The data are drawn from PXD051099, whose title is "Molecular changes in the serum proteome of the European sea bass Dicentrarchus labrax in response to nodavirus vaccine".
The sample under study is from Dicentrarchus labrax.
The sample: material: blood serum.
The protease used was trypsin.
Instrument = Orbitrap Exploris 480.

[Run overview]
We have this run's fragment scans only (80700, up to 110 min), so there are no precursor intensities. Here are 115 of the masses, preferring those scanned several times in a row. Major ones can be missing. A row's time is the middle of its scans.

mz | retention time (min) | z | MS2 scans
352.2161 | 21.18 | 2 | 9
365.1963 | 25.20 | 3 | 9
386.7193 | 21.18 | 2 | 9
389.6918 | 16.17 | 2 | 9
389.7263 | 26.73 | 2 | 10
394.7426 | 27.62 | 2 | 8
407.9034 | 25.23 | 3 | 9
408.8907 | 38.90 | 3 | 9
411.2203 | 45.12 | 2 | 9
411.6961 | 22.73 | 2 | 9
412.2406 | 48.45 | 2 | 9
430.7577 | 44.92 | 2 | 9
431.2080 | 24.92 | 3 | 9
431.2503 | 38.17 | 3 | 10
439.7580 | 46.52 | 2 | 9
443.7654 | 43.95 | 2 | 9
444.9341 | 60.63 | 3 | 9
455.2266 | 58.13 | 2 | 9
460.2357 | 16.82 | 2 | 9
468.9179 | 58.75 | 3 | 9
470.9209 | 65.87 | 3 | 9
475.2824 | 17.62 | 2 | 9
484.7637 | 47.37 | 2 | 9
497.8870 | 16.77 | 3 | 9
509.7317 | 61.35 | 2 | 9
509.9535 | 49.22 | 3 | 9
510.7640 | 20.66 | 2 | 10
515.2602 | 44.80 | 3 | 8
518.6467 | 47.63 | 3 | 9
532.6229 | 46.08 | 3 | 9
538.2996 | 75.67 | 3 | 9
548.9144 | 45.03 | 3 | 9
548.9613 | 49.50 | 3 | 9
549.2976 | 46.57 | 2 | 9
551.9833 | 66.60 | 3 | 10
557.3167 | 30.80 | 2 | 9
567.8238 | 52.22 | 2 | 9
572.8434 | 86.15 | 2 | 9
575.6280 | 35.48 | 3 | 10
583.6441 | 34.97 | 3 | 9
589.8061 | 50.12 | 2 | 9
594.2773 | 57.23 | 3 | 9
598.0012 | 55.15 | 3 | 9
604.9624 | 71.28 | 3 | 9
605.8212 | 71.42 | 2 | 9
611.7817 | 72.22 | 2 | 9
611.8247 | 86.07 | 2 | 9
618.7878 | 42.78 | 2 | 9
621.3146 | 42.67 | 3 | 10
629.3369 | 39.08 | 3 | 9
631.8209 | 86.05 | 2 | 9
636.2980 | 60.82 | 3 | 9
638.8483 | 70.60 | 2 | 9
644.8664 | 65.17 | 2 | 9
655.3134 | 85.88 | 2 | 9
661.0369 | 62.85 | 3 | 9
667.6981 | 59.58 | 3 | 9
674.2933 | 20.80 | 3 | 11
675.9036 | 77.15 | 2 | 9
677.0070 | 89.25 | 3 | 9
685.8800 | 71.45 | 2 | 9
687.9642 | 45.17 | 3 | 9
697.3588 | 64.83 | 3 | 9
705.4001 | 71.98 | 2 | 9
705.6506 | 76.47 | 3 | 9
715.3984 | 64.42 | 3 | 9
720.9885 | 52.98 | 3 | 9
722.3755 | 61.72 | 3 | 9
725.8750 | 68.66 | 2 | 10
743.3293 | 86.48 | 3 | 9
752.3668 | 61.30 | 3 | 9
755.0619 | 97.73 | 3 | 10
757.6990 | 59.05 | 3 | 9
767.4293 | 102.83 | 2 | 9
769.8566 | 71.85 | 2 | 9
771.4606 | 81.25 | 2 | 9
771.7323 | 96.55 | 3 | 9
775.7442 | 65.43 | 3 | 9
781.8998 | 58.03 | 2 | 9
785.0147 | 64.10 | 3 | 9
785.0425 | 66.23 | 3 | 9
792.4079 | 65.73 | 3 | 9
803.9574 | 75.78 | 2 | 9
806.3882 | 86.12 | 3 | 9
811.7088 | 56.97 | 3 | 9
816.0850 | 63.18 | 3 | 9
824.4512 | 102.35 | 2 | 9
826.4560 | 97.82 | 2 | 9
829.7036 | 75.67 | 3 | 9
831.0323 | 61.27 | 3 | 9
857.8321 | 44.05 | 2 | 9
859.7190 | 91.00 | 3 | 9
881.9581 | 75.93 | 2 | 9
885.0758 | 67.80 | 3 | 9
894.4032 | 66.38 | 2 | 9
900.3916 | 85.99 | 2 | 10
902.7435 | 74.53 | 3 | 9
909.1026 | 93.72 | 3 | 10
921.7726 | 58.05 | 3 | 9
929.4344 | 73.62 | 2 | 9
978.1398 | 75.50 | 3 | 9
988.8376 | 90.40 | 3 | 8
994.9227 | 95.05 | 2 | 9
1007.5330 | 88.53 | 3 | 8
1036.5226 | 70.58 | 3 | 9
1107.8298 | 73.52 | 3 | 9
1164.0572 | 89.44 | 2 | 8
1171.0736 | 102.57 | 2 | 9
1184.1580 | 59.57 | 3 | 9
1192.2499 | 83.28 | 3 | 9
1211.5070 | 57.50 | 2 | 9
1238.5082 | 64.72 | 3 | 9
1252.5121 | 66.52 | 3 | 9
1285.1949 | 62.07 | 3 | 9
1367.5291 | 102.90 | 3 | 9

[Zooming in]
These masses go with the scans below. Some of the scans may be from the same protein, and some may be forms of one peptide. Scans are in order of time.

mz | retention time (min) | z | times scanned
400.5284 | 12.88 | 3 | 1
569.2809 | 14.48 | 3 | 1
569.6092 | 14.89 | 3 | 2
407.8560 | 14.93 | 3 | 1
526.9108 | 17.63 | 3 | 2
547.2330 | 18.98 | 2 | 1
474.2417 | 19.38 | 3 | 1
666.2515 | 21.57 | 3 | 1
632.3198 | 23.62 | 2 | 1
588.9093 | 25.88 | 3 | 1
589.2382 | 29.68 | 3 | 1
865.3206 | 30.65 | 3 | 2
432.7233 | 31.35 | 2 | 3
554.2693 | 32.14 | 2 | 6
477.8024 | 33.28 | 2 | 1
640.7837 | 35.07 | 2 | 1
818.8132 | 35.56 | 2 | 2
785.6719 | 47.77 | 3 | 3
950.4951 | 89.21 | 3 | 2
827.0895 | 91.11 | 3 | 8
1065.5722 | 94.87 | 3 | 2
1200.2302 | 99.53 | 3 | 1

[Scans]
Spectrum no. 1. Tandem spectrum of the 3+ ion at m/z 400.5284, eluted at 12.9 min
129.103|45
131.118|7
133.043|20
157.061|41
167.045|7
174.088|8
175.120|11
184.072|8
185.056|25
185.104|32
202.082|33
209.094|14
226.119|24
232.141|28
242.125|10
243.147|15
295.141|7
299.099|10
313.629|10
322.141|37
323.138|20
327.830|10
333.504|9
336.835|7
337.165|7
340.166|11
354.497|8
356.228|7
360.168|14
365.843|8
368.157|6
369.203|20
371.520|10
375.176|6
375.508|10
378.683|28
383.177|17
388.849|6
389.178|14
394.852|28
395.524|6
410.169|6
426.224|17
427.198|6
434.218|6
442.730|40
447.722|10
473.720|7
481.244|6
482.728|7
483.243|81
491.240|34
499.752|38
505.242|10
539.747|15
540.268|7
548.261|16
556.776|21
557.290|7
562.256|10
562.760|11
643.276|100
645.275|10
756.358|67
Interpreted peaks: 643.276 y6; 483.243 y5; 756.358 y7; 442.730 y8^2; 499.752 y9^2; 322.141 y6^2; 491.240 y9-NH3^2; 202.082 b2; 185.104 y3^2; 378.683 y7^2; 394.852 precursor-NH3^3; 232.141 y2; 185.056 b2-NH3; 556.776 y10^2; 369.203 y3; 133.043 imm(C(cam)); 426.224 y4; 548.261 y10-NH3^2; 243.147 int. NK; 175.120 y1; 242.125 y5^2; 313.629 y6-NH3^2; 299.099 b3-NH3; 371.520 y10^3; 333.504 y9^3; 174.088 a2; 184.072 b2-H2O; 356.228 int. NKL; 434.218 y8-NH3^2; 427.198 b4-NH3
Possible peptides:
1. SNNKLC[Carbamidomethyl]GGHGR - 0.99
Protein: Integrin beta (LOC127368572, A0A8P4G446)

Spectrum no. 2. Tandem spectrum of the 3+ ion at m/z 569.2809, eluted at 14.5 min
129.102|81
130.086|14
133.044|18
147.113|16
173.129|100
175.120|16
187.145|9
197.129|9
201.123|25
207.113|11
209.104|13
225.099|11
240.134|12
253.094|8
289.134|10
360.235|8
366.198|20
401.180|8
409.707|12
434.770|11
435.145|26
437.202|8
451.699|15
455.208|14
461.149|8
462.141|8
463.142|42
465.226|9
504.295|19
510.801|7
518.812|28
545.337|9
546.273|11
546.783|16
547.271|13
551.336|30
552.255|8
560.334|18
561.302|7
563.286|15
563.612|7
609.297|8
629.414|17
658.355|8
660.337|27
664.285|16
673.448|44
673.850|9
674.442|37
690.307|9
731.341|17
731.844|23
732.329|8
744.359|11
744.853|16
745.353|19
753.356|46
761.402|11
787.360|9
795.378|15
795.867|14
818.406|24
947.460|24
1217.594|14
Interpreted peaks: 173.129 a2; 129.102 y1-H2O; 753.356 y14^2; 660.337 y6; 201.123 b2; 818.406 y8; 947.460 y9; 745.353 y14-NH3^2 isotope; 133.044 imm(C(cam)); 744.853 y14-NH3^2; 147.113 y1; 563.286 precursor-H2O^3; 130.086 y1-NH3; 1217.594 y12; 409.707 y8^2; 744.359 y7-NH3; 761.402 y7; 465.226 y9-H2O^2; 360.235 y3; 609.297 y12^2; 552.255 b11^2; 563.612 precursor-NH3^3
Possible peptides:
1. SIC[Carbamidomethyl]KNGVEGTGENGRK - 0.99
Protein: Integrin beta (LOC127368572, A0A8P4G446)

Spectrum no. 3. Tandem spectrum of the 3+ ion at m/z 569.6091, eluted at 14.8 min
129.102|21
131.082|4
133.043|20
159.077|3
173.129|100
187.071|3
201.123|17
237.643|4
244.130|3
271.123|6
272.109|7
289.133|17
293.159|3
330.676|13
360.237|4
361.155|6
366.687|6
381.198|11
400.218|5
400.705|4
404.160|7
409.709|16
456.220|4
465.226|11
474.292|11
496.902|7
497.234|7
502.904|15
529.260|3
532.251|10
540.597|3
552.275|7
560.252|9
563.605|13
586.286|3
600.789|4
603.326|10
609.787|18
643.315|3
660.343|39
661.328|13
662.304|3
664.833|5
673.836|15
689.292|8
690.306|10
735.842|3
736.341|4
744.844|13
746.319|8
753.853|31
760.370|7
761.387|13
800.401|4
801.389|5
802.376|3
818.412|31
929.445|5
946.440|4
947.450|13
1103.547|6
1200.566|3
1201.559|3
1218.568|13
Relative to scan 2, this peptide measures about 0.98 Da heavier. The peaks in common include scan 2's b2, y3, y6, y7, y8, y8^2 and y9. Moved by the same mass, divided by the ion's charge: that scan's y12 to 1218.568, y12^2 to 609.787, y14^2 to 753.853.
Interpreted peaks: 173.129 a2; 660.343 y6; 753.853 y14^2; 818.412 y8; 129.102 y1-H2O; 133.043 imm(C(cam)); 609.787 y12^2; 201.123 b2; 289.133 int. C[Carbamidomethyl]K; 409.709 y8^2; 673.836 y13^2; 502.904 y14^3; 563.605 precursor-H2O^3; 761.387 y7; 1218.568 y12; 947.450 y9; 744.844 y14-H2O^2; 330.676 y6^2; 465.226 y9-H2O^2; 381.198 y7^2; 603.326 y5; 760.370 b7; 552.275 y11^2; 404.160 int. C[Carbamidomethyl]KN[Deamidated]; 1103.547 y11; 361.155 b3; 664.833 y13-H2O^2; 801.389 y8-NH3; 400.218 int. KN[Deamidated]GV; 929.445 y9-H2O; 360.237 y3; 600.789 y12-H2O^2; 800.401 y8-H2O; 946.440 b9; 400.705 y8-H2O^2; 131.082 int. GT-CO; 237.643 y4^2; 159.077 int. GT; 187.071 int. EG; 643.315 y6-NH3; 586.286 y5-NH3; 1201.559 y12-NH3; 244.130 int. KN[Deamidated]; 540.597 y15^3; 1200.566 y12-H2O; 293.159 y5-H2O^2
Possible peptides:
1. SIC[Carbamidomethyl]KN[Deamidated]GVEGTGENGRK - 0.99
Protein: Integrin beta (LOC127368572, A0A8P4G446)

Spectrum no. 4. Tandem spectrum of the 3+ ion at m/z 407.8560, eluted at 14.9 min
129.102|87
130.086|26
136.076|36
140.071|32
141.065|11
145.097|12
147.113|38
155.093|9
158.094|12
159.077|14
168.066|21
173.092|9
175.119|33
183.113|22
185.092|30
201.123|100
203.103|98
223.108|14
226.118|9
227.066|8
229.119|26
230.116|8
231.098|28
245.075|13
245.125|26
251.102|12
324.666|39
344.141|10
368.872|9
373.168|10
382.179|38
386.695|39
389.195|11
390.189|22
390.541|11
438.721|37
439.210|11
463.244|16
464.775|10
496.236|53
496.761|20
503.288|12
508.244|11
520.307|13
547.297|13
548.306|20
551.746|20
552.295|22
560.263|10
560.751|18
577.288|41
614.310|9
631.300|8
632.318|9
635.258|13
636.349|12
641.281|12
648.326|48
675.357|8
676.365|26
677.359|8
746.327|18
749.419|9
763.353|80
Interpreted peaks: 201.123 int. DL-CO; 203.103 a2; 129.102 y1-H2O; 763.353 y6; 496.236 y8^2; 648.326 y5; 577.288 y4; 324.666 y5^2; 382.179 y6^2; 147.113 y1; 438.721 y7^2; 231.098 b2; 229.119 int. DL; 130.086 y1-NH3; 551.746 y9-H2O^2; 560.751 y9^2; 746.327 y6-NH3; 463.244 y3; 245.075 int. ED; 560.263 y4-NH3; 227.066 int. ED-H2O; 631.300 y5-NH3
Possible peptides:
1. TEDLDANC[Carbamidomethyl]RK - 0.99
Protein: Integrin beta (LOC127368572, A0A8P4G446)

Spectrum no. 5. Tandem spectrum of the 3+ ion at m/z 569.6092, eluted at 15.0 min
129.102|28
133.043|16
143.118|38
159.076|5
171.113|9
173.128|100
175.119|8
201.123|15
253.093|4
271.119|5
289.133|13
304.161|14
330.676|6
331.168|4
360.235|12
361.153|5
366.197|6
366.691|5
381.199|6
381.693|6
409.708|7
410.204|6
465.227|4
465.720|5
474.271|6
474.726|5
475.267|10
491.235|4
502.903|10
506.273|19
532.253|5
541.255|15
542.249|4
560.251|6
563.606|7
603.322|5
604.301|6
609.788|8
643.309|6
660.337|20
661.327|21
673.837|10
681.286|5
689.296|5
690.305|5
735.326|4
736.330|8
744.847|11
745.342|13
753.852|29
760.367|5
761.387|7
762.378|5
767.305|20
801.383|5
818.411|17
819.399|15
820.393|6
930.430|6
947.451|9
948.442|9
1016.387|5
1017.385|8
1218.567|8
Same precursor as scan 3 and at about the same time. A modification may sit on another residue here, which would move the fragments between the two sites. The peaks in common include that scan's b2, b3, y3, y12, y12^2, y13^2, y14^2 and y14^3.
Interpreted peaks: 173.128 a2; 753.852 y14^2; 129.102 y1-H2O; 661.327 y6; 133.043 imm(C(cam)); 201.123 b2; 819.399 y8; 289.133 int. C[Carbamidomethyl]K; 745.342 y7-NH3; 360.235 y3; 744.847 y14-H2O^2; 475.267 y4; 502.903 y14^3; 673.837 y13^2; 948.442 y9; 1218.567 y12; 609.788 y12^2; 563.606 precursor-H2O^3; 930.430 y9-H2O; 410.204 y8^2; 604.301 y5; 381.693 y7^2; 643.309 y6-H2O; 361.153 b3; 762.378 y7; 159.076 int. GT; 474.726 y9^2; 801.383 y8-H2O; 465.720 y9-H2O^2; 331.168 y6^2
Possible peptides:
1. SIC[Carbamidomethyl]KNGVEGTGEN[Deamidated]GRK - 0.90
2. SIC[Carbamidomethyl]KN[Deamidated]GVEGTGENGRK - 0.10
Same sequence; the site is what is uncertain.
Protein: Integrin beta (LOC127368572, A0A8P4G446)

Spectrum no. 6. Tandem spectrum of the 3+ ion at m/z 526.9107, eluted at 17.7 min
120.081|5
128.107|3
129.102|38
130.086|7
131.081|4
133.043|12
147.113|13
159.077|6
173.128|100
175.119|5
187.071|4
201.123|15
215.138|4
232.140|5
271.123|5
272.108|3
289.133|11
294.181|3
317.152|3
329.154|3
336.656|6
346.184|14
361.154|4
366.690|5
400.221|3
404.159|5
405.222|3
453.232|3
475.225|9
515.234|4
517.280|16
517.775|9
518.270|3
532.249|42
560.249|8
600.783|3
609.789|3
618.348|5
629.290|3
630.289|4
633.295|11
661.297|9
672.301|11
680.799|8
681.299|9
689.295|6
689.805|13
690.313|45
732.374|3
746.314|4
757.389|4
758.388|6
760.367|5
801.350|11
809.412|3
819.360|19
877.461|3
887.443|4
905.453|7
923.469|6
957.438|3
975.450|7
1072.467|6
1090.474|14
Against scan 3, this peptide measures about 128.10 Da lighter. Shared peaks include scan 3's b2, b3 and b7. Moved by the same mass, divided by the ion's charge: scan 3's y3 to 232.140 (y2 here), y5 to 475.225 (y4 here), y6 to 532.249 (y5 here), y7 to 633.295 (y6 here), y7^2 to 317.152 (y6^2 here).
Interpreted peaks: 173.128 a2; 690.313 y7; 532.249 y5; 819.360 y8; 201.123 b2; 1090.474 y11; 346.184 y3; 689.805 y13^2; 133.043 imm(C(cam)); 289.133 int. C[Carbamidomethyl]K; 672.301 y7-H2O; 801.350 y8-H2O; 633.295 y6; 661.297 b6; 681.299 y13-H2O^2 isotope; 475.225 y4; 680.799 y13-H2O^2; 975.450 y10; 336.656 y7-H2O^2; 159.077 int. GT; 1072.467 y11-H2O; 175.119 y1; 760.367 b7; 404.159 int. C[Carbamidomethyl]KN[Deamidated]; 232.140 y2; 131.081 int. GT-CO; 187.071 int. EG; 515.234 b10-H2O^2; 361.154 b3; 957.438 y10-H2O; 609.789 y12^2; 329.154 y3-NH3; 400.221 int. KN[Deamidated]GV; 732.374 a7; 600.783 y12-H2O^2; 317.152 y6^2
Possible peptides:
1. SIC[Carbamidomethyl]KN[Deamidated]GVEGTGENGR - 0.98
Protein: Integrin beta (LOC127368572, A0A8P4G446)

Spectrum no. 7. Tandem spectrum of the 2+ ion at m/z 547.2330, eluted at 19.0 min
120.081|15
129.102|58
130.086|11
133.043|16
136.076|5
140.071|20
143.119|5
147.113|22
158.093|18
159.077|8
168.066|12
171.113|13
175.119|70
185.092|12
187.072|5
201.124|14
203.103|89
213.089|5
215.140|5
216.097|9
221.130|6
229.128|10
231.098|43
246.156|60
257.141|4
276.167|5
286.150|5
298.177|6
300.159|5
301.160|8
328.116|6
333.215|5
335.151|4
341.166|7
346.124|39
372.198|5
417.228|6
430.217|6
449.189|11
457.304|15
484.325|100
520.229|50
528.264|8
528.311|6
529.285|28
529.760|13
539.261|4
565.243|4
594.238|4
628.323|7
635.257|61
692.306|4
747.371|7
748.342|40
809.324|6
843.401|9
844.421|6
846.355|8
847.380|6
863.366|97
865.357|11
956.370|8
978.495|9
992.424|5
Relative to scan 4, the neutral mass is about 128.09 Da lighter. Recurring here: scan 4's b2. Shifted by that mass: that scan's y3 to 335.151 (y2 here), y4 to 449.189 (y3 here), y5 to 520.229 (y4 here), y6 to 635.257 (y5 here).
Interpreted peaks: 863.366 y7; 203.103 a2; 175.119 y1; 635.257 y5; 520.229 y4; 231.098 b2; 748.342 y6; 346.124 b3; 158.093 y1-NH3; 133.043 imm(C(cam)); 449.189 y3; 159.077 int. DA-CO; 328.116 b3-H2O; 213.089 b2-H2O; 187.072 int. DA; 335.151 y2
Possible peptides:
1. TEDLDANC[Carbamidomethyl]R - 0.99
Protein: Integrin beta (LOC127368572, A0A8P4G446)

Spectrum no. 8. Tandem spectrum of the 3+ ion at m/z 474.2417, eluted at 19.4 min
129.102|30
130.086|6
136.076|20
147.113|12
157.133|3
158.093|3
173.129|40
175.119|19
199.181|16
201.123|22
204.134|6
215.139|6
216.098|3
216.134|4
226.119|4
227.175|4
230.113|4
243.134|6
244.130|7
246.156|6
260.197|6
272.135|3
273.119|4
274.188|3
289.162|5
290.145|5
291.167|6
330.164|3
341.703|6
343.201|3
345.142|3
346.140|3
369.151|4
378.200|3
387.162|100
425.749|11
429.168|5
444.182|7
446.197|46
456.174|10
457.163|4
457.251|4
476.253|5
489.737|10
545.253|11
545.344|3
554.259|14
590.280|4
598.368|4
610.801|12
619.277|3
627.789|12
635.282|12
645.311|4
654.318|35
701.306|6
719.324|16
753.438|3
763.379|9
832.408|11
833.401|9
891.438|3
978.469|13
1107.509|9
Interpreted peaks: 173.129 a2; 654.318 y12^2; 129.102 y1-H2O; 201.123 b2; 554.259 y10^2; 978.469 y9; 610.801 y11^2; 147.113 y1; 635.282 y6; 545.253 y10-H2O^2; 489.737 y9^2; 1107.509 y10; 763.379 y7; 204.134 y2; 291.167 y3; 130.086 y1-NH3; 645.311 y12-H2O^2; 330.164 int. SIE; 345.142 int. ESQ; 378.200 y4; 891.438 y8
Possible peptides:
1. ISIESQKC[Carbamidomethyl]PSSGK - 0.99
Protein: Integrin beta (LOC127368572, A0A8P4G446)

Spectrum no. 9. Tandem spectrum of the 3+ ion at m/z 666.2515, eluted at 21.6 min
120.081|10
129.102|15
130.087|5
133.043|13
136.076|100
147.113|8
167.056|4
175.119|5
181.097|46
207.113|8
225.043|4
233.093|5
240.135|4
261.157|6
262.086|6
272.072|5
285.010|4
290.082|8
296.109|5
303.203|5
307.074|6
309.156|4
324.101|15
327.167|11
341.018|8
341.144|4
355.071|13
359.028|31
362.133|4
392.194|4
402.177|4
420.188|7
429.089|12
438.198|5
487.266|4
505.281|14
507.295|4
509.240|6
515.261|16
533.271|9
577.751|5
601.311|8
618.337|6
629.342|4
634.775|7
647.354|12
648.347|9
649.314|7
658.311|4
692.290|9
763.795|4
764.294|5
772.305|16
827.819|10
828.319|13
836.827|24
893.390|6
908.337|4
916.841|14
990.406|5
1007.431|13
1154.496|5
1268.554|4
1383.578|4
Interpreted peaks: 136.076 imm(Y); 836.827 y13^2; 772.305 y12^2; 324.101 b2; 129.102 y1-H2O; 916.841 y14^2; 828.319 y13-NH3^2; 133.043 imm(C(cam)); 1007.431 y8; 120.081 imm(F); 827.819 y13-H2O^2; 692.290 y11^2; 290.082 int. C[Carbamidomethyl]E; 601.311 y5-NH3; 147.113 y1; 634.775 y10^2; 262.086 int. C[Carbamidomethyl]E-CO; 893.390 y7; 261.157 y2; 618.337 y5; 296.109 a2; 272.072 int. C[Carbamidomethyl]E-H2O; 764.294 y12-NH3^2 isotope; 438.198 y7-H2O^2; 577.751 y9^2; 990.406 y8-NH3; 130.087 y1-NH3; 1154.496 y9; 1268.554 y10; 763.795 y12-NH3^2; 1383.578 y11
Possible peptides:
1. YC[Carbamidomethyl]EC[Carbamidomethyl]DNFNC[Carbamidomethyl]DRSNNK picked at isotope +1 - 0.99
Protein: Integrin beta (LOC127368572, A0A8P4G446)

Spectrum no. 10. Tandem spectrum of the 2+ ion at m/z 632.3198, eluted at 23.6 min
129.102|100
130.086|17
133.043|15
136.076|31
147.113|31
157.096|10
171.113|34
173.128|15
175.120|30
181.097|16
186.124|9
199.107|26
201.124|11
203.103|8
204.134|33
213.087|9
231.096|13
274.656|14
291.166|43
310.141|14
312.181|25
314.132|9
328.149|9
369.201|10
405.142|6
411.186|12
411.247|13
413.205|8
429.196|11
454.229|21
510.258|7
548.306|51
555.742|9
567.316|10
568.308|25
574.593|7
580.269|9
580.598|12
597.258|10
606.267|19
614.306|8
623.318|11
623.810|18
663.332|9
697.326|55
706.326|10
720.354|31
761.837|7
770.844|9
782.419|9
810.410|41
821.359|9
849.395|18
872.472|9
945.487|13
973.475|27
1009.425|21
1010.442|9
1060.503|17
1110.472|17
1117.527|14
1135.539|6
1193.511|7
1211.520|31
Interpreted peaks: 129.102 y1-H2O; 697.326 b6; 291.166 y3; 810.410 b7; 204.134 y2; 136.076 imm(Y); 147.113 y1; 973.475 b8; 454.229 y4; 623.810 precursor-NH3^2; 130.086 y1-NH3; 1060.503 b9; 1117.527 b10; 623.318 precursor-H2O^2; 567.316 y5; 782.419 a7; 186.124 y2-H2O
Possible peptides:
1. RENPAEIYSGK - 0.99
Protein: Integrin beta (LOC127368572, A0A8P4G446)

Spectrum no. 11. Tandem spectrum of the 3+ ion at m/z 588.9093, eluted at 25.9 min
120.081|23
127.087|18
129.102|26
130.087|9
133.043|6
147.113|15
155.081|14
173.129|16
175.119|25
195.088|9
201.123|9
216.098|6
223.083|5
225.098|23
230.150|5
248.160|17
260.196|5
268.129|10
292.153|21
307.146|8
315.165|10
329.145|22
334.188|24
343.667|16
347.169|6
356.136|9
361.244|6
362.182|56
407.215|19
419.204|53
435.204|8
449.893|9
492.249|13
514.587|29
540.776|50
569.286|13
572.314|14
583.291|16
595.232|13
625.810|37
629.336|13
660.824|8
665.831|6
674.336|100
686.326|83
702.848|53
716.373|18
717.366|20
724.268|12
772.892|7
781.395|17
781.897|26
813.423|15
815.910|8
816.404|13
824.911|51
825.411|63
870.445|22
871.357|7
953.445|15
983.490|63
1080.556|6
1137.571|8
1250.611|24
Interpreted peaks: 129.102 y1-H2O; 120.081 imm(F); 147.113 y1; 595.232 y5; 724.268 y6; 130.087 y1-NH3; 435.204 y4; 307.146 y2; 871.357 y7; 133.043 imm(C(cam))
Possible peptides:
1. KC[Carbamidomethyl]FEGNGTFEC[Carbamidomethyl]GAC[Carbamidomethyl]K - 0.90
Protein: Integrin beta (LOC127368572, A0A8P4G446)

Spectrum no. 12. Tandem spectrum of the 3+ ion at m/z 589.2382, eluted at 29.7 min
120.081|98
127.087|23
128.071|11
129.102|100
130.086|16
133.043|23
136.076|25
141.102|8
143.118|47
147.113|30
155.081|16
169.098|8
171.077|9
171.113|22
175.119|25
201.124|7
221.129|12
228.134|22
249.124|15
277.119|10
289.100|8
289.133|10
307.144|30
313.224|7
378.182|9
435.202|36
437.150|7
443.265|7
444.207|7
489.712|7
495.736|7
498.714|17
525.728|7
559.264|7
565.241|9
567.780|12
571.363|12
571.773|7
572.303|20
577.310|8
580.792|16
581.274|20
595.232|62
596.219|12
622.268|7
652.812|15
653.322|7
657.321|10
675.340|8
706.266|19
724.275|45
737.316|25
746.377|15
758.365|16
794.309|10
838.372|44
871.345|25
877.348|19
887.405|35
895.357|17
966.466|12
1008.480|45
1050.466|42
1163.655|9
Relative to scan 11, the neutral mass is about 0.99 Da heavier. Shared peaks include that scan's y1, y2, y4, y5, y6 and y7.
Interpreted peaks: 129.102 y1-H2O; 120.081 imm(F); 595.232 y5; 724.275 y6; 435.202 y4; 147.113 y1; 307.144 y2; 871.345 y7; 133.043 imm(C(cam)); 877.348 b8-H2O; 706.266 y6-H2O; 895.357 b8; 130.086 y1-NH3; 794.309 b7; 289.133 b2; 378.182 y3; 565.241 b4; 622.268 b5; 437.150 int. C[Carbamidomethyl]FE
Possible peptides:
1. KC[Carbamidomethyl]FEGN[Deamidated]GTFEC[Carbamidomethyl]GAC[Carbamidomethyl]K - 0.95
Protein: Integrin beta (LOC127368572, A0A8P4G446)

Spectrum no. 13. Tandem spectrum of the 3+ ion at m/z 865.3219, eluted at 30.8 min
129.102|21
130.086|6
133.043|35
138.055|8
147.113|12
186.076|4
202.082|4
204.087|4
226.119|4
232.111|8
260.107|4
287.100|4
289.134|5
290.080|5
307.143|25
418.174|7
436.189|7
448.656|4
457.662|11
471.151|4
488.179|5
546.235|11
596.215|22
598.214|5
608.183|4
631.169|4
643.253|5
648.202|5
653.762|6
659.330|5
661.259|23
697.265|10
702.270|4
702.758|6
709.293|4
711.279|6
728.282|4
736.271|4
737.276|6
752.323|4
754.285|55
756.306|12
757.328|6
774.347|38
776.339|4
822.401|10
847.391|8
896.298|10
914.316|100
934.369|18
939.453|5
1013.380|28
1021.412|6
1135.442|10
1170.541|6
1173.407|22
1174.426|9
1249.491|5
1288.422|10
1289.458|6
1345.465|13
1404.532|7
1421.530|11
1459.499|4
Interpreted peaks: 914.316 y7; 754.285 y6; 774.347 b7; 133.043 imm(C(cam)); 1013.380 y8; 307.143 y2; 661.259 b6; 1173.407 y9; 596.215 y4; 129.102 y1-H2O; 934.369 b8; 1345.465 y11; 147.113 y1; 546.235 b5; 457.662 y7^2; 1421.530 b13; 896.298 y7-H2O; 697.265 y5; 1135.442 b10; 232.111 int. C[Carbamidomethyl]V-CO; 1404.532 b13-NH3; 436.189 y3; 418.174 y3-H2O; 130.086 y1-NH3; 757.328 b7-NH3; 702.758 b13-NH3^2; 653.762 b12^2; 711.279 b13^2; 1021.412 b9; 289.134 y2-H2O; 1249.491 b11; 290.080 int. C[Carbamidomethyl]E; 643.253 b6-H2O; 448.656 y7-H2O^2; 287.100 int. DNG; 736.271 y6-H2O; 226.119 b2-H2O; 702.270 b13-H2O^2; 1459.499 y12; 260.107 int. C[Carbamidomethyl]V; 202.082 int. SN
Possible peptides:
1. KDNGMDIC[Carbamidomethyl]SNNGDC[Carbamidomethyl]VC[Carbamidomethyl]GTC[Carbamidomethyl]EC[Carbamidomethyl]K - 0.99
Protein: Integrin beta (LOC127368572, A0A8P4G446)

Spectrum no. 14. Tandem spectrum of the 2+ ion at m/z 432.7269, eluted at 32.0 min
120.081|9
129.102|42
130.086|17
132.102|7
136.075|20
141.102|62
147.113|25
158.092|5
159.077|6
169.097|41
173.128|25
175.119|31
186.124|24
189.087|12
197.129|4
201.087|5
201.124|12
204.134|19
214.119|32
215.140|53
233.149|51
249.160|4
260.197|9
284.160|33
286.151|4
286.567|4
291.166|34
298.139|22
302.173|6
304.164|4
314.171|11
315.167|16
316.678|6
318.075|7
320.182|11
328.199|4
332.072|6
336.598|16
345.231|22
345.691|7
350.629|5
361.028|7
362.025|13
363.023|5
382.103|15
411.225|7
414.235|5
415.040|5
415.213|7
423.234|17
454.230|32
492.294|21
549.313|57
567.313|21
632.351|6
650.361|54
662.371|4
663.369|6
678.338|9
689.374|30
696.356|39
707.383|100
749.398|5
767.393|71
Compared with scan 10, the neutral mass is about 399.19 Da lighter. Shared peaks include that scan's y1, y2, y3, y4 and y5. Moved by the same mass: that scan's b6 to 298.139 (b3 here), b7 to 411.225 (b4 here).
Interpreted peaks: 767.393 y7; 141.102 a2; 129.102 y1-H2O; 169.097 b2; 696.356 y6; 291.166 y3; 284.160 y5^2; 454.230 y4; 147.113 y1; 186.124 y2-H2O; 298.139 b3; 567.313 y5; 136.075 imm(Y); 204.134 y2; 130.086 y1-NH3; 314.171 int. AEI; 411.225 b4; 201.087 int. AE
Possible peptides:
1. PAEIYSGK - 0.99
Protein: Integrin beta (LOC127368572, A0A8P4G446)

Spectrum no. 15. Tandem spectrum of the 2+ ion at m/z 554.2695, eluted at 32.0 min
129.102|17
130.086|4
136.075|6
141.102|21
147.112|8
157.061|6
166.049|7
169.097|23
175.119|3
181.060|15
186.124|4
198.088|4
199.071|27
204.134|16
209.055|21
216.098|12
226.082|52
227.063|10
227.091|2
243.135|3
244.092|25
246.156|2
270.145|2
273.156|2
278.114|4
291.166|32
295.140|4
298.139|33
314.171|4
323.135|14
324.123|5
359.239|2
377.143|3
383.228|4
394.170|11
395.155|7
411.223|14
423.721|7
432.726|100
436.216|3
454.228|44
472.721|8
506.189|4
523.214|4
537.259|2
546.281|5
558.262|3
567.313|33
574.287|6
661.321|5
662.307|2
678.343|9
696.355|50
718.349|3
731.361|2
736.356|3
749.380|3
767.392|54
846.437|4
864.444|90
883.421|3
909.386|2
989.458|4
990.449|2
Compared with scan 10, this peptide measures about 156.10 Da lighter. The peaks in common include that scan's y1, y2, y3, y4 and y5.
Interpreted peaks: 432.726 y8^2; 864.444 y8; 767.392 y7; 226.082 b2-H2O; 696.355 y6; 454.228 y4; 298.139 int. PAE; 567.313 y5; 291.166 y3; 244.092 b2; 169.097 int. PA; 141.102 int. PA-CO; 129.102 y1-H2O; 204.134 y2; 411.223 int. PAEI; 323.135 b3-H2O; 216.098 a2; 394.170 b4-H2O; 227.063 b2-NH3; 678.343 y6-H2O; 147.112 y1; 423.721 y8-H2O^2; 395.155 b4-NH3; 574.287 int. PAEIY; 136.075 imm(Y); 661.321 int. PAEIYS; 523.214 b5-H2O; 846.437 y8-H2O; 130.086 y1-NH3; 186.124 y2-H2O; 314.171 int. AEI; 436.216 y4-H2O; 749.380 y7-H2O; 243.135 int. EI; 273.156 y3-H2O
Possible peptides:
1. ENPAEIYSGK - 0.99
Protein: Integrin beta (LOC127368572, A0A8P4G446)

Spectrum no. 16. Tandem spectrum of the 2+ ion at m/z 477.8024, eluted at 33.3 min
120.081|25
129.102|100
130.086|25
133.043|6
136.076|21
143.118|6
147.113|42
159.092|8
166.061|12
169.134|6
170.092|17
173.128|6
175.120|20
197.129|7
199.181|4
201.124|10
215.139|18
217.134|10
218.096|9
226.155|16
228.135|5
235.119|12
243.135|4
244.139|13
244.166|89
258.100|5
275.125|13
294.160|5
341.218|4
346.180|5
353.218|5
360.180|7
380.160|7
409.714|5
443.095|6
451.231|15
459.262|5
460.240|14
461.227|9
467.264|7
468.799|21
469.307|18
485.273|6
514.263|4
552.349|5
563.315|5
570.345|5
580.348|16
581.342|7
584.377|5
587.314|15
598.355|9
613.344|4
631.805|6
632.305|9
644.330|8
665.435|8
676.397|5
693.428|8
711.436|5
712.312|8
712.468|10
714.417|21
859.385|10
Interpreted peaks: 129.102 y1-H2O; 244.166 y2; 147.113 y1; 130.086 y1-NH3; 468.799 precursor-H2O^2; 215.139 a2; 226.155 y2-H2O; 580.348 b5-H2O; 712.468 y6; 598.355 b5; 693.428 b6-H2O; 467.264 b4-H2O; 485.273 b4; 584.377 y5; 711.436 b6; 353.218 b3-H2O; 243.135 b2; 341.218 int. NLI
Possible peptides:
1. ELKNLIPK - 0.99
Protein: Integrin beta (LOC127368572, A0A8P4G446)

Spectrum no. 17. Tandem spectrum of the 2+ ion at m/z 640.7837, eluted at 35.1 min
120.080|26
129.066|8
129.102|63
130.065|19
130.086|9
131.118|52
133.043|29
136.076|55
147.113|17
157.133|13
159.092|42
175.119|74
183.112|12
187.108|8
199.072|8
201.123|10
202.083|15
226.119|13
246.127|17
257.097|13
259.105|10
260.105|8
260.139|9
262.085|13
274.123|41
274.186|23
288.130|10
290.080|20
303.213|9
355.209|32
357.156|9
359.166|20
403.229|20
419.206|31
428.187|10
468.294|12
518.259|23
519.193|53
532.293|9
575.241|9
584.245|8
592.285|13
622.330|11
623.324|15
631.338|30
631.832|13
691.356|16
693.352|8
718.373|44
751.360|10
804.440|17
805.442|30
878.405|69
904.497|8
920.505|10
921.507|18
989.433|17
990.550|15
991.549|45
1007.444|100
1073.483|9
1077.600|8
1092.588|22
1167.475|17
Interpreted peaks: 1007.444 y8; 175.119 y1; 878.405 y7; 718.373 y6; 274.123 b2; 631.338 y5; 133.043 imm(C(cam)); 518.259 y4; 274.186 y2; 403.229 y3; 989.433 y8-H2O; 1167.475 y9; 246.127 a2; 575.241 y9-H2O^2; 584.245 y9^2
Possible peptides:
1. LC[Carbamidomethyl]EC[Carbamidomethyl]SIDEVR - 0.99
Protein: Integrin beta (LOC127368572, A0A8P4G446)

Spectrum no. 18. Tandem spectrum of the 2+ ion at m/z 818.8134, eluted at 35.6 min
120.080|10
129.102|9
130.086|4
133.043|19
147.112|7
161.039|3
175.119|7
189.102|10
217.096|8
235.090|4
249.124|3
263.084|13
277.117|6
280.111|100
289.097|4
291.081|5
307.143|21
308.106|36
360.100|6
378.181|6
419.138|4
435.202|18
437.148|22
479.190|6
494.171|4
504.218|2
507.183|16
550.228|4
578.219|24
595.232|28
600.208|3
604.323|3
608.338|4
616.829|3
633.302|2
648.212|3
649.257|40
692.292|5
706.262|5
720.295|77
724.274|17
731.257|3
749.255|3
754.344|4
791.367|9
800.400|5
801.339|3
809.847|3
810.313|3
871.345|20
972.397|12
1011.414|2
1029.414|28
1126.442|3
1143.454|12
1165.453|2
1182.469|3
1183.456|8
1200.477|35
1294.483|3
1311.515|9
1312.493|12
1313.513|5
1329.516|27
Relative to scan 11, the neutral mass is about 128.09 Da lighter. Recurring here: that scan's y1, y2, y4, y5, y6 and y7.
Interpreted peaks: 280.111 a2; 308.106 b2; 1200.477 y11; 595.232 y5; 1029.414 y9; 1329.516 y12; 437.148 b3; 307.143 y2; 871.345 y7; 133.043 a1; 435.202 y4; 724.274 y6; 972.397 y8; 1143.454 y10; 120.080 imm(F); 129.102 y1-H2O; 1311.515 y12-H2O; 1183.456 y11-NH3; 147.112 y1; 277.117 int. FE; 378.181 y3; 706.262 y6-H2O; 494.171 b4; 130.086 y1-NH3; 289.097 int. C[Carbamidomethyl]GA; 419.138 b3-H2O; 249.124 int. TF; 648.212 b6-NH3; 1182.469 y11-H2O; 749.255 b7-NH3
Possible peptides:
1. C[Carbamidomethyl]FEGNGTFEC[Carbamidomethyl]GAC[Carbamidomethyl]K - 0.99
Protein: Integrin beta (LOC127368572, A0A8P4G446)

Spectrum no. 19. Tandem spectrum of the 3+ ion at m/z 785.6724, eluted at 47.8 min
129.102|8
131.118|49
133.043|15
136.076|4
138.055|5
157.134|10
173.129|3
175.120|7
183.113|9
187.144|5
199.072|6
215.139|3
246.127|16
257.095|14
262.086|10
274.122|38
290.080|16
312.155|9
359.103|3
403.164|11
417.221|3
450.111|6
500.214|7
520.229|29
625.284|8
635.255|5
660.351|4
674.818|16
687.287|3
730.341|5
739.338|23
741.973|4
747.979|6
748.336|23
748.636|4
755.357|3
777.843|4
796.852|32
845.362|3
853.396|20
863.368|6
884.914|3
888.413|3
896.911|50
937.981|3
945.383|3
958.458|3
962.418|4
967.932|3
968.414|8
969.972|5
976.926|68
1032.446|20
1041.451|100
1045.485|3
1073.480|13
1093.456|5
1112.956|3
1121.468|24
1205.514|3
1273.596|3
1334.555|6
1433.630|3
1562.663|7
Against scan 17, the neutral mass is about 1074.44 Da heavier. The peaks in common include that scan's b2 and y1. Moved by the same mass, divided by the ion's charge: that scan's y9^2 to 1121.468 (y18^2 here).
Interpreted peaks: 1041.451 y17^2; 976.926 y16^2; 896.911 y15^2; 274.122 b2; 796.852 y13^2; 520.229 y4; 1121.468 y18^2; 748.336 y6; 739.338 y12^2; 1032.446 y17-H2O^2; 853.396 y14^2; 290.080 int. C[Carbamidomethyl]E; 246.127 a2; 674.818 y11^2; 133.043 imm(C(cam)); 403.164 b3; 262.086 int. C[Carbamidomethyl]E-CO; 968.414 y16-NH3^2; 625.284 y10^2; 175.120 y1; 450.111 int. C[Carbamidomethyl]EC[Carbamidomethyl]; 863.368 y7; 747.979 y18^3; 635.255 y5; 1093.456 y9; 845.362 y7-H2O; 1112.956 y18-NH3^2
Possible peptides:
1. LC[Carbamidomethyl]EC[Carbamidomethyl]SIDEVRTEDLDANC[Carbamidomethyl]R - 0.99
Protein: Integrin beta (LOC127368572, A0A8P4G446)

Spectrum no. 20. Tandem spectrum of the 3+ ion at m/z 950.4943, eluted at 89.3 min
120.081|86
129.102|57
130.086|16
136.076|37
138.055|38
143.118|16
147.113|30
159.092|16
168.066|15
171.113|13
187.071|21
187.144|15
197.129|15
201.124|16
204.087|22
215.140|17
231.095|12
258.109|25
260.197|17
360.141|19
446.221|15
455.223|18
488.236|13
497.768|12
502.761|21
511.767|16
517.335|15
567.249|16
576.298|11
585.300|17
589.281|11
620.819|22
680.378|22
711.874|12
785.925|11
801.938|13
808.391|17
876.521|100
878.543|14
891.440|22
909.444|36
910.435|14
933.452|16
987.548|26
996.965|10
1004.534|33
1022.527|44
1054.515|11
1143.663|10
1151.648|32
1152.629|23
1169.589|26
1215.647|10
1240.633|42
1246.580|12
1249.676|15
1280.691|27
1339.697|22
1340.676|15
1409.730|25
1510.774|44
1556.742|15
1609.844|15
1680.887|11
Interpreted peaks: 876.521 y7; 120.081 imm(F); 129.102 y1-H2O; 1022.527 b9; 1510.774 y12; 1240.633 b11; 136.076 imm(Y); 909.444 b8; 1151.648 y9; 147.113 y1; 1280.691 y10; 987.548 y8-NH3; 1169.589 b10; 1409.730 y11; 891.440 b8-H2O; 620.819 b11^2; 1339.697 b12; 502.761 b9-H2O^2; 360.141 int. TEE; 455.223 b8^2; 585.300 b10^2; 260.197 y2; 215.140 int. TI; 808.391 b7; 511.767 b9^2; 130.086 y1-NH3; 201.124 b2; 567.249 b5; 143.118 int. AV-CO; 446.221 b8-H2O^2; 187.144 int. TI-CO; 517.335 y4; 197.129 int. PV; 1609.844 y13; 171.113 int. AV; 711.874 b13-H2O^2; 576.298 b10-H2O^2; 1680.887 y14
Possible peptides:
1. LSDHNIQTIFAVTEEFQPVYKELK - 0.99
Protein: Integrin beta (LOC127368572, A0A8P4G446)

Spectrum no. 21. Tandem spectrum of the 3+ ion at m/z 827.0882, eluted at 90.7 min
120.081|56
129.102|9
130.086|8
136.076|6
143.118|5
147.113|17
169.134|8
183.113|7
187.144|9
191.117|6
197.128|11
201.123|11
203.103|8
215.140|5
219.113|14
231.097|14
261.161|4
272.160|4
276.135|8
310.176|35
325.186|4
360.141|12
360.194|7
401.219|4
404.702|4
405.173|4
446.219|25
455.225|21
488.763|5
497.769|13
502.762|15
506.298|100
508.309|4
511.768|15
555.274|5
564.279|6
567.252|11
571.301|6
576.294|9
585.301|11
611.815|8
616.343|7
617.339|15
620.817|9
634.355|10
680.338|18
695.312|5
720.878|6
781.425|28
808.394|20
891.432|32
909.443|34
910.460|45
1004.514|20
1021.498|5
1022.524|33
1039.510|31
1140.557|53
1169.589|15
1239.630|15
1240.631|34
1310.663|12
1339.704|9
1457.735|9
Relative to scan 20, the neutral mass is about 370.22 Da lighter. Shared peaks include that scan's b9, b9^2, b10, b10^2, b11, b11^2, b12 and y1. Shifted by that mass: scan 20's y7 to 506.298 (y4 here), y9 to 781.425 (y6 here), y10 to 910.460 (y7 here), y11 to 1039.510 (y8 here), y12 to 1140.557 (y9 here).
Interpreted peaks: 506.298 y4; 120.081 imm(F); 1140.557 y9; 910.460 y7; 310.176 y2; 1240.631 b11; 909.443 b8; 1022.524 b9; 891.432 b8-H2O; 1039.510 y8; 781.425 y6; 446.219 b8-H2O^2; 455.225 b8^2; 1004.514 b9-H2O; 808.394 b7; 680.338 b6; 147.113 y1; 1239.630 y10; 1169.589 b10; 502.762 b9-H2O^2; 511.768 b9^2; 231.097 int. TE; 219.113 int. FA; 1310.663 y11; 360.141 int. TEE; 201.123 b2; 585.301 b10^2; 197.128 int. PV; 567.252 b5; 634.355 y5; 129.102 y1-H2O; 576.294 b10-H2O^2; 620.817 b11^2; 1339.704 b12; 187.144 int. TI-CO; 1457.735 y12; 169.134 int. PV-CO; 130.086 y1-NH3; 276.135 int. FQ; 203.103 int. TE-CO; 611.815 b11-H2O^2; 360.194 int. PVY; 183.113 b2-H2O; 720.878 b13^2; 191.117 int. FA-CO; 136.076 imm(Y); 215.140 int. TI; 1021.498 y8-H2O; 261.161 int. IF; 404.702 b7^2; 272.160 int. AVT; 325.186 int. QPV
Possible peptides:
1. LSDHNIQTIFAVTEEFQPVYK - 0.99
Protein: Integrin beta (LOC127368572, A0A8P4G446)

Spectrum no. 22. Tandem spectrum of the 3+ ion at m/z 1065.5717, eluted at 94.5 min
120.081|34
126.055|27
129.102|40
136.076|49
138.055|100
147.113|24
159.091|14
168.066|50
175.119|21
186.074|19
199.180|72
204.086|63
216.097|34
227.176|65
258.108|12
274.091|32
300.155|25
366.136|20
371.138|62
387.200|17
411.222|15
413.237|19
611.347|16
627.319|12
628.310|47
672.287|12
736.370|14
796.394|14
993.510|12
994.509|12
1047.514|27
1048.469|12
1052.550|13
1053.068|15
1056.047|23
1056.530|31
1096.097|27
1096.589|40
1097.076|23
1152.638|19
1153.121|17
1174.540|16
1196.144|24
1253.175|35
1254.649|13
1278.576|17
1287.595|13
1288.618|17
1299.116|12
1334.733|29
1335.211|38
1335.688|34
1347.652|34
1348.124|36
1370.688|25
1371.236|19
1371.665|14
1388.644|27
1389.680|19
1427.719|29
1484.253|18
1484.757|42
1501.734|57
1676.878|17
Interpreted peaks: 199.180 a2; 227.176 b2; 136.076 imm(Y); 1484.757 y27^2 isotope; 1096.589 y20^2 isotope; 129.102 y1-H2O; 1253.175 y23^2; 1335.688 b25^2; 1427.719 y26^2; 1096.097 y20^2; 300.155 int. IDA; 147.113 y1; 1196.144 y22^2; 1152.638 y21^2; 413.237 int. IIDA; 1484.253 y27^2; 1288.618 b12-H2O; 611.347 y5; 411.222 y3; 1052.550 y19^2; 994.509 y9 isotope; 993.510 y9
Possible peptides:
1. LIIDAYNSLSSEVILENGRLPEGVSITYK picked at isotope +1 - 0.90
Protein: Integrin beta (LOC127368572, A0A8P4G446)

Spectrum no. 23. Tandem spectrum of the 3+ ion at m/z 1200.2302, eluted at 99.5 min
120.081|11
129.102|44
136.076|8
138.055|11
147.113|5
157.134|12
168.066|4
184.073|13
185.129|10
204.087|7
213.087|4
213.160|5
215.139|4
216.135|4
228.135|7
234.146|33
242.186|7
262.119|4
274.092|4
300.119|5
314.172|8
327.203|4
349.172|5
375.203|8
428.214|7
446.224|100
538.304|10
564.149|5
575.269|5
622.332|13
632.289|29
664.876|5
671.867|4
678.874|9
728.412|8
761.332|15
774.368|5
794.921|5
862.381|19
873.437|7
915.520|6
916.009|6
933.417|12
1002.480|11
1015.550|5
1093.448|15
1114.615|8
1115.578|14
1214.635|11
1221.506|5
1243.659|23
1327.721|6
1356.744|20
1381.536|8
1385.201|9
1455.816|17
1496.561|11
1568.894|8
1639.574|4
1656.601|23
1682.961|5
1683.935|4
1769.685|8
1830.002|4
Interpreted peaks: 446.224 y4; 129.102 y1-H2O; 234.146 y2; 632.289 y6; 1243.659 b11; 1656.601 y14; 1356.744 b12; 862.381 y8; 1455.816 b13; 761.332 y7; 1093.448 y10; 622.332 b11^2; 933.417 y9; 120.081 imm(F); 1496.561 y13; 678.874 b12^2; 1381.536 y12; 1769.685 y15; 375.203 int. LNF; 728.412 b13^2; 1568.894 b14; 1114.615 b10; 242.186 b2; 228.135 int. LN; 428.214 y4-H2O; 147.113 y1; 349.172 y3; 1015.550 b9; 1221.506 y11; 300.119 int. PDS; 213.160 int. IV; 575.269 y5; 213.087 int. PD; 327.203 int. VLN; 1639.574 y14-NH3; 216.135 y2-H2O; 262.119 int. NF; 1830.002 b16
Possible peptides:
1. IKPLGFTEEVEIVLNFIC[Carbamidomethyl]DC[Carbamidomethyl]QC[Carbamidomethyl]ATEGEPDSK - 0.99
Protein: Integrin beta (LOC127368572, A0A8P4G446)

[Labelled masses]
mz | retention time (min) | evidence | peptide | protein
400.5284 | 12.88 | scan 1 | SNNKLC[Carbamidomethyl]GGHGR | Integrin beta (A0A8P4G446)
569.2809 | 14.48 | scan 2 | SIC[Carbamidomethyl]KNGVEGTGENGRK | Integrin beta (A0A8P4G446)
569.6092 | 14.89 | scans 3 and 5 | SIC[Carbamidomethyl]KN[Deamidated]GVEGTGENGRK | Integrin beta (A0A8P4G446)
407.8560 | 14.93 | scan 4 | TEDLDANC[Carbamidomethyl]RK | Integrin beta (A0A8P4G446)
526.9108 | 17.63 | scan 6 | SIC[Carbamidomethyl]KN[Deamidated]GVEGTGENGR | Integrin beta (A0A8P4G446)
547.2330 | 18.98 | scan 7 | TEDLDANC[Carbamidomethyl]R | Integrin beta (A0A8P4G446)
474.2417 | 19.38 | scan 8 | ISIESQKC[Carbamidomethyl]PSSGK | Integrin beta (A0A8P4G446)
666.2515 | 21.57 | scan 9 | YC[Carbamidomethyl]EC[Carbamidomethyl]DNFNC[Carbamidomethyl]DRSNNK picked at isotope +1 | Integrin beta (A0A8P4G446)
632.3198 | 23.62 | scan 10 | RENPAEIYSGK | Integrin beta (A0A8P4G446)
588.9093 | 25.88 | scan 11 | KC[Carbamidomethyl]FEGNGTFEC[Carbamidomethyl]GAC[Carbamidomethyl]K | Integrin beta (A0A8P4G446)
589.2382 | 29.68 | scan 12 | KC[Carbamidomethyl]FEGN[Deamidated]GTFEC[Carbamidomethyl]GAC[Carbamidomethyl]K | Integrin beta (A0A8P4G446)
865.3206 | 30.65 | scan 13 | KDNGMDIC[Carbamidomethyl]SNNGDC[Carbamidomethyl]VC[Carbamidomethyl]GTC[Carbamidomethyl]EC[Carbamidomethyl]K | Integrin beta (A0A8P4G446)
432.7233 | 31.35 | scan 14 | PAEIYSGK | Integrin beta (A0A8P4G446)
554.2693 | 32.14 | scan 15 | ENPAEIYSGK | Integrin beta (A0A8P4G446)
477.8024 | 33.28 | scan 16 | ELKNLIPK | Integrin beta (A0A8P4G446)
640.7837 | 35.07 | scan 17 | LC[Carbamidomethyl]EC[Carbamidomethyl]SIDEVR | Integrin beta (A0A8P4G446)
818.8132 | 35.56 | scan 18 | C[Carbamidomethyl]FEGNGTFEC[Carbamidomethyl]GAC[Carbamidomethyl]K | Integrin beta (A0A8P4G446)
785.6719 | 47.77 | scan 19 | LC[Carbamidomethyl]EC[Carbamidomethyl]SIDEVRTEDLDANC[Carbamidomethyl]R | Integrin beta (A0A8P4G446)
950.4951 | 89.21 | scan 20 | LSDHNIQTIFAVTEEFQPVYKELK | Integrin beta (A0A8P4G446)
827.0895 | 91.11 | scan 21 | LSDHNIQTIFAVTEEFQPVYK | Integrin beta (A0A8P4G446)
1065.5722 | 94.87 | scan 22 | LIIDAYNSLSSEVILENGRLPEGVSITYK picked at isotope +1 | Integrin beta (A0A8P4G446)
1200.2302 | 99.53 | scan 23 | IKPLGFTEEVEIVLNFIC[Carbamidomethyl]DC[Carbamidomethyl]QC[Carbamidomethyl]ATEGEPDSK | Integrin beta (A0A8P4G446)

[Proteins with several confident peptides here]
- Scans 1, 2, 3, 4, 5, 6, 7, 8, 9, 10, 11, 12, 13, 14, 15, 16, 17, 18, 19, 20, 21, 22 and 23: 20 peptides of Integrin beta (LOC127368572, A0A8P4G446). These scans cover residues 349-377, 393-437, 451-463, 471-516, 525-565 and 567-599 of its 755 residues.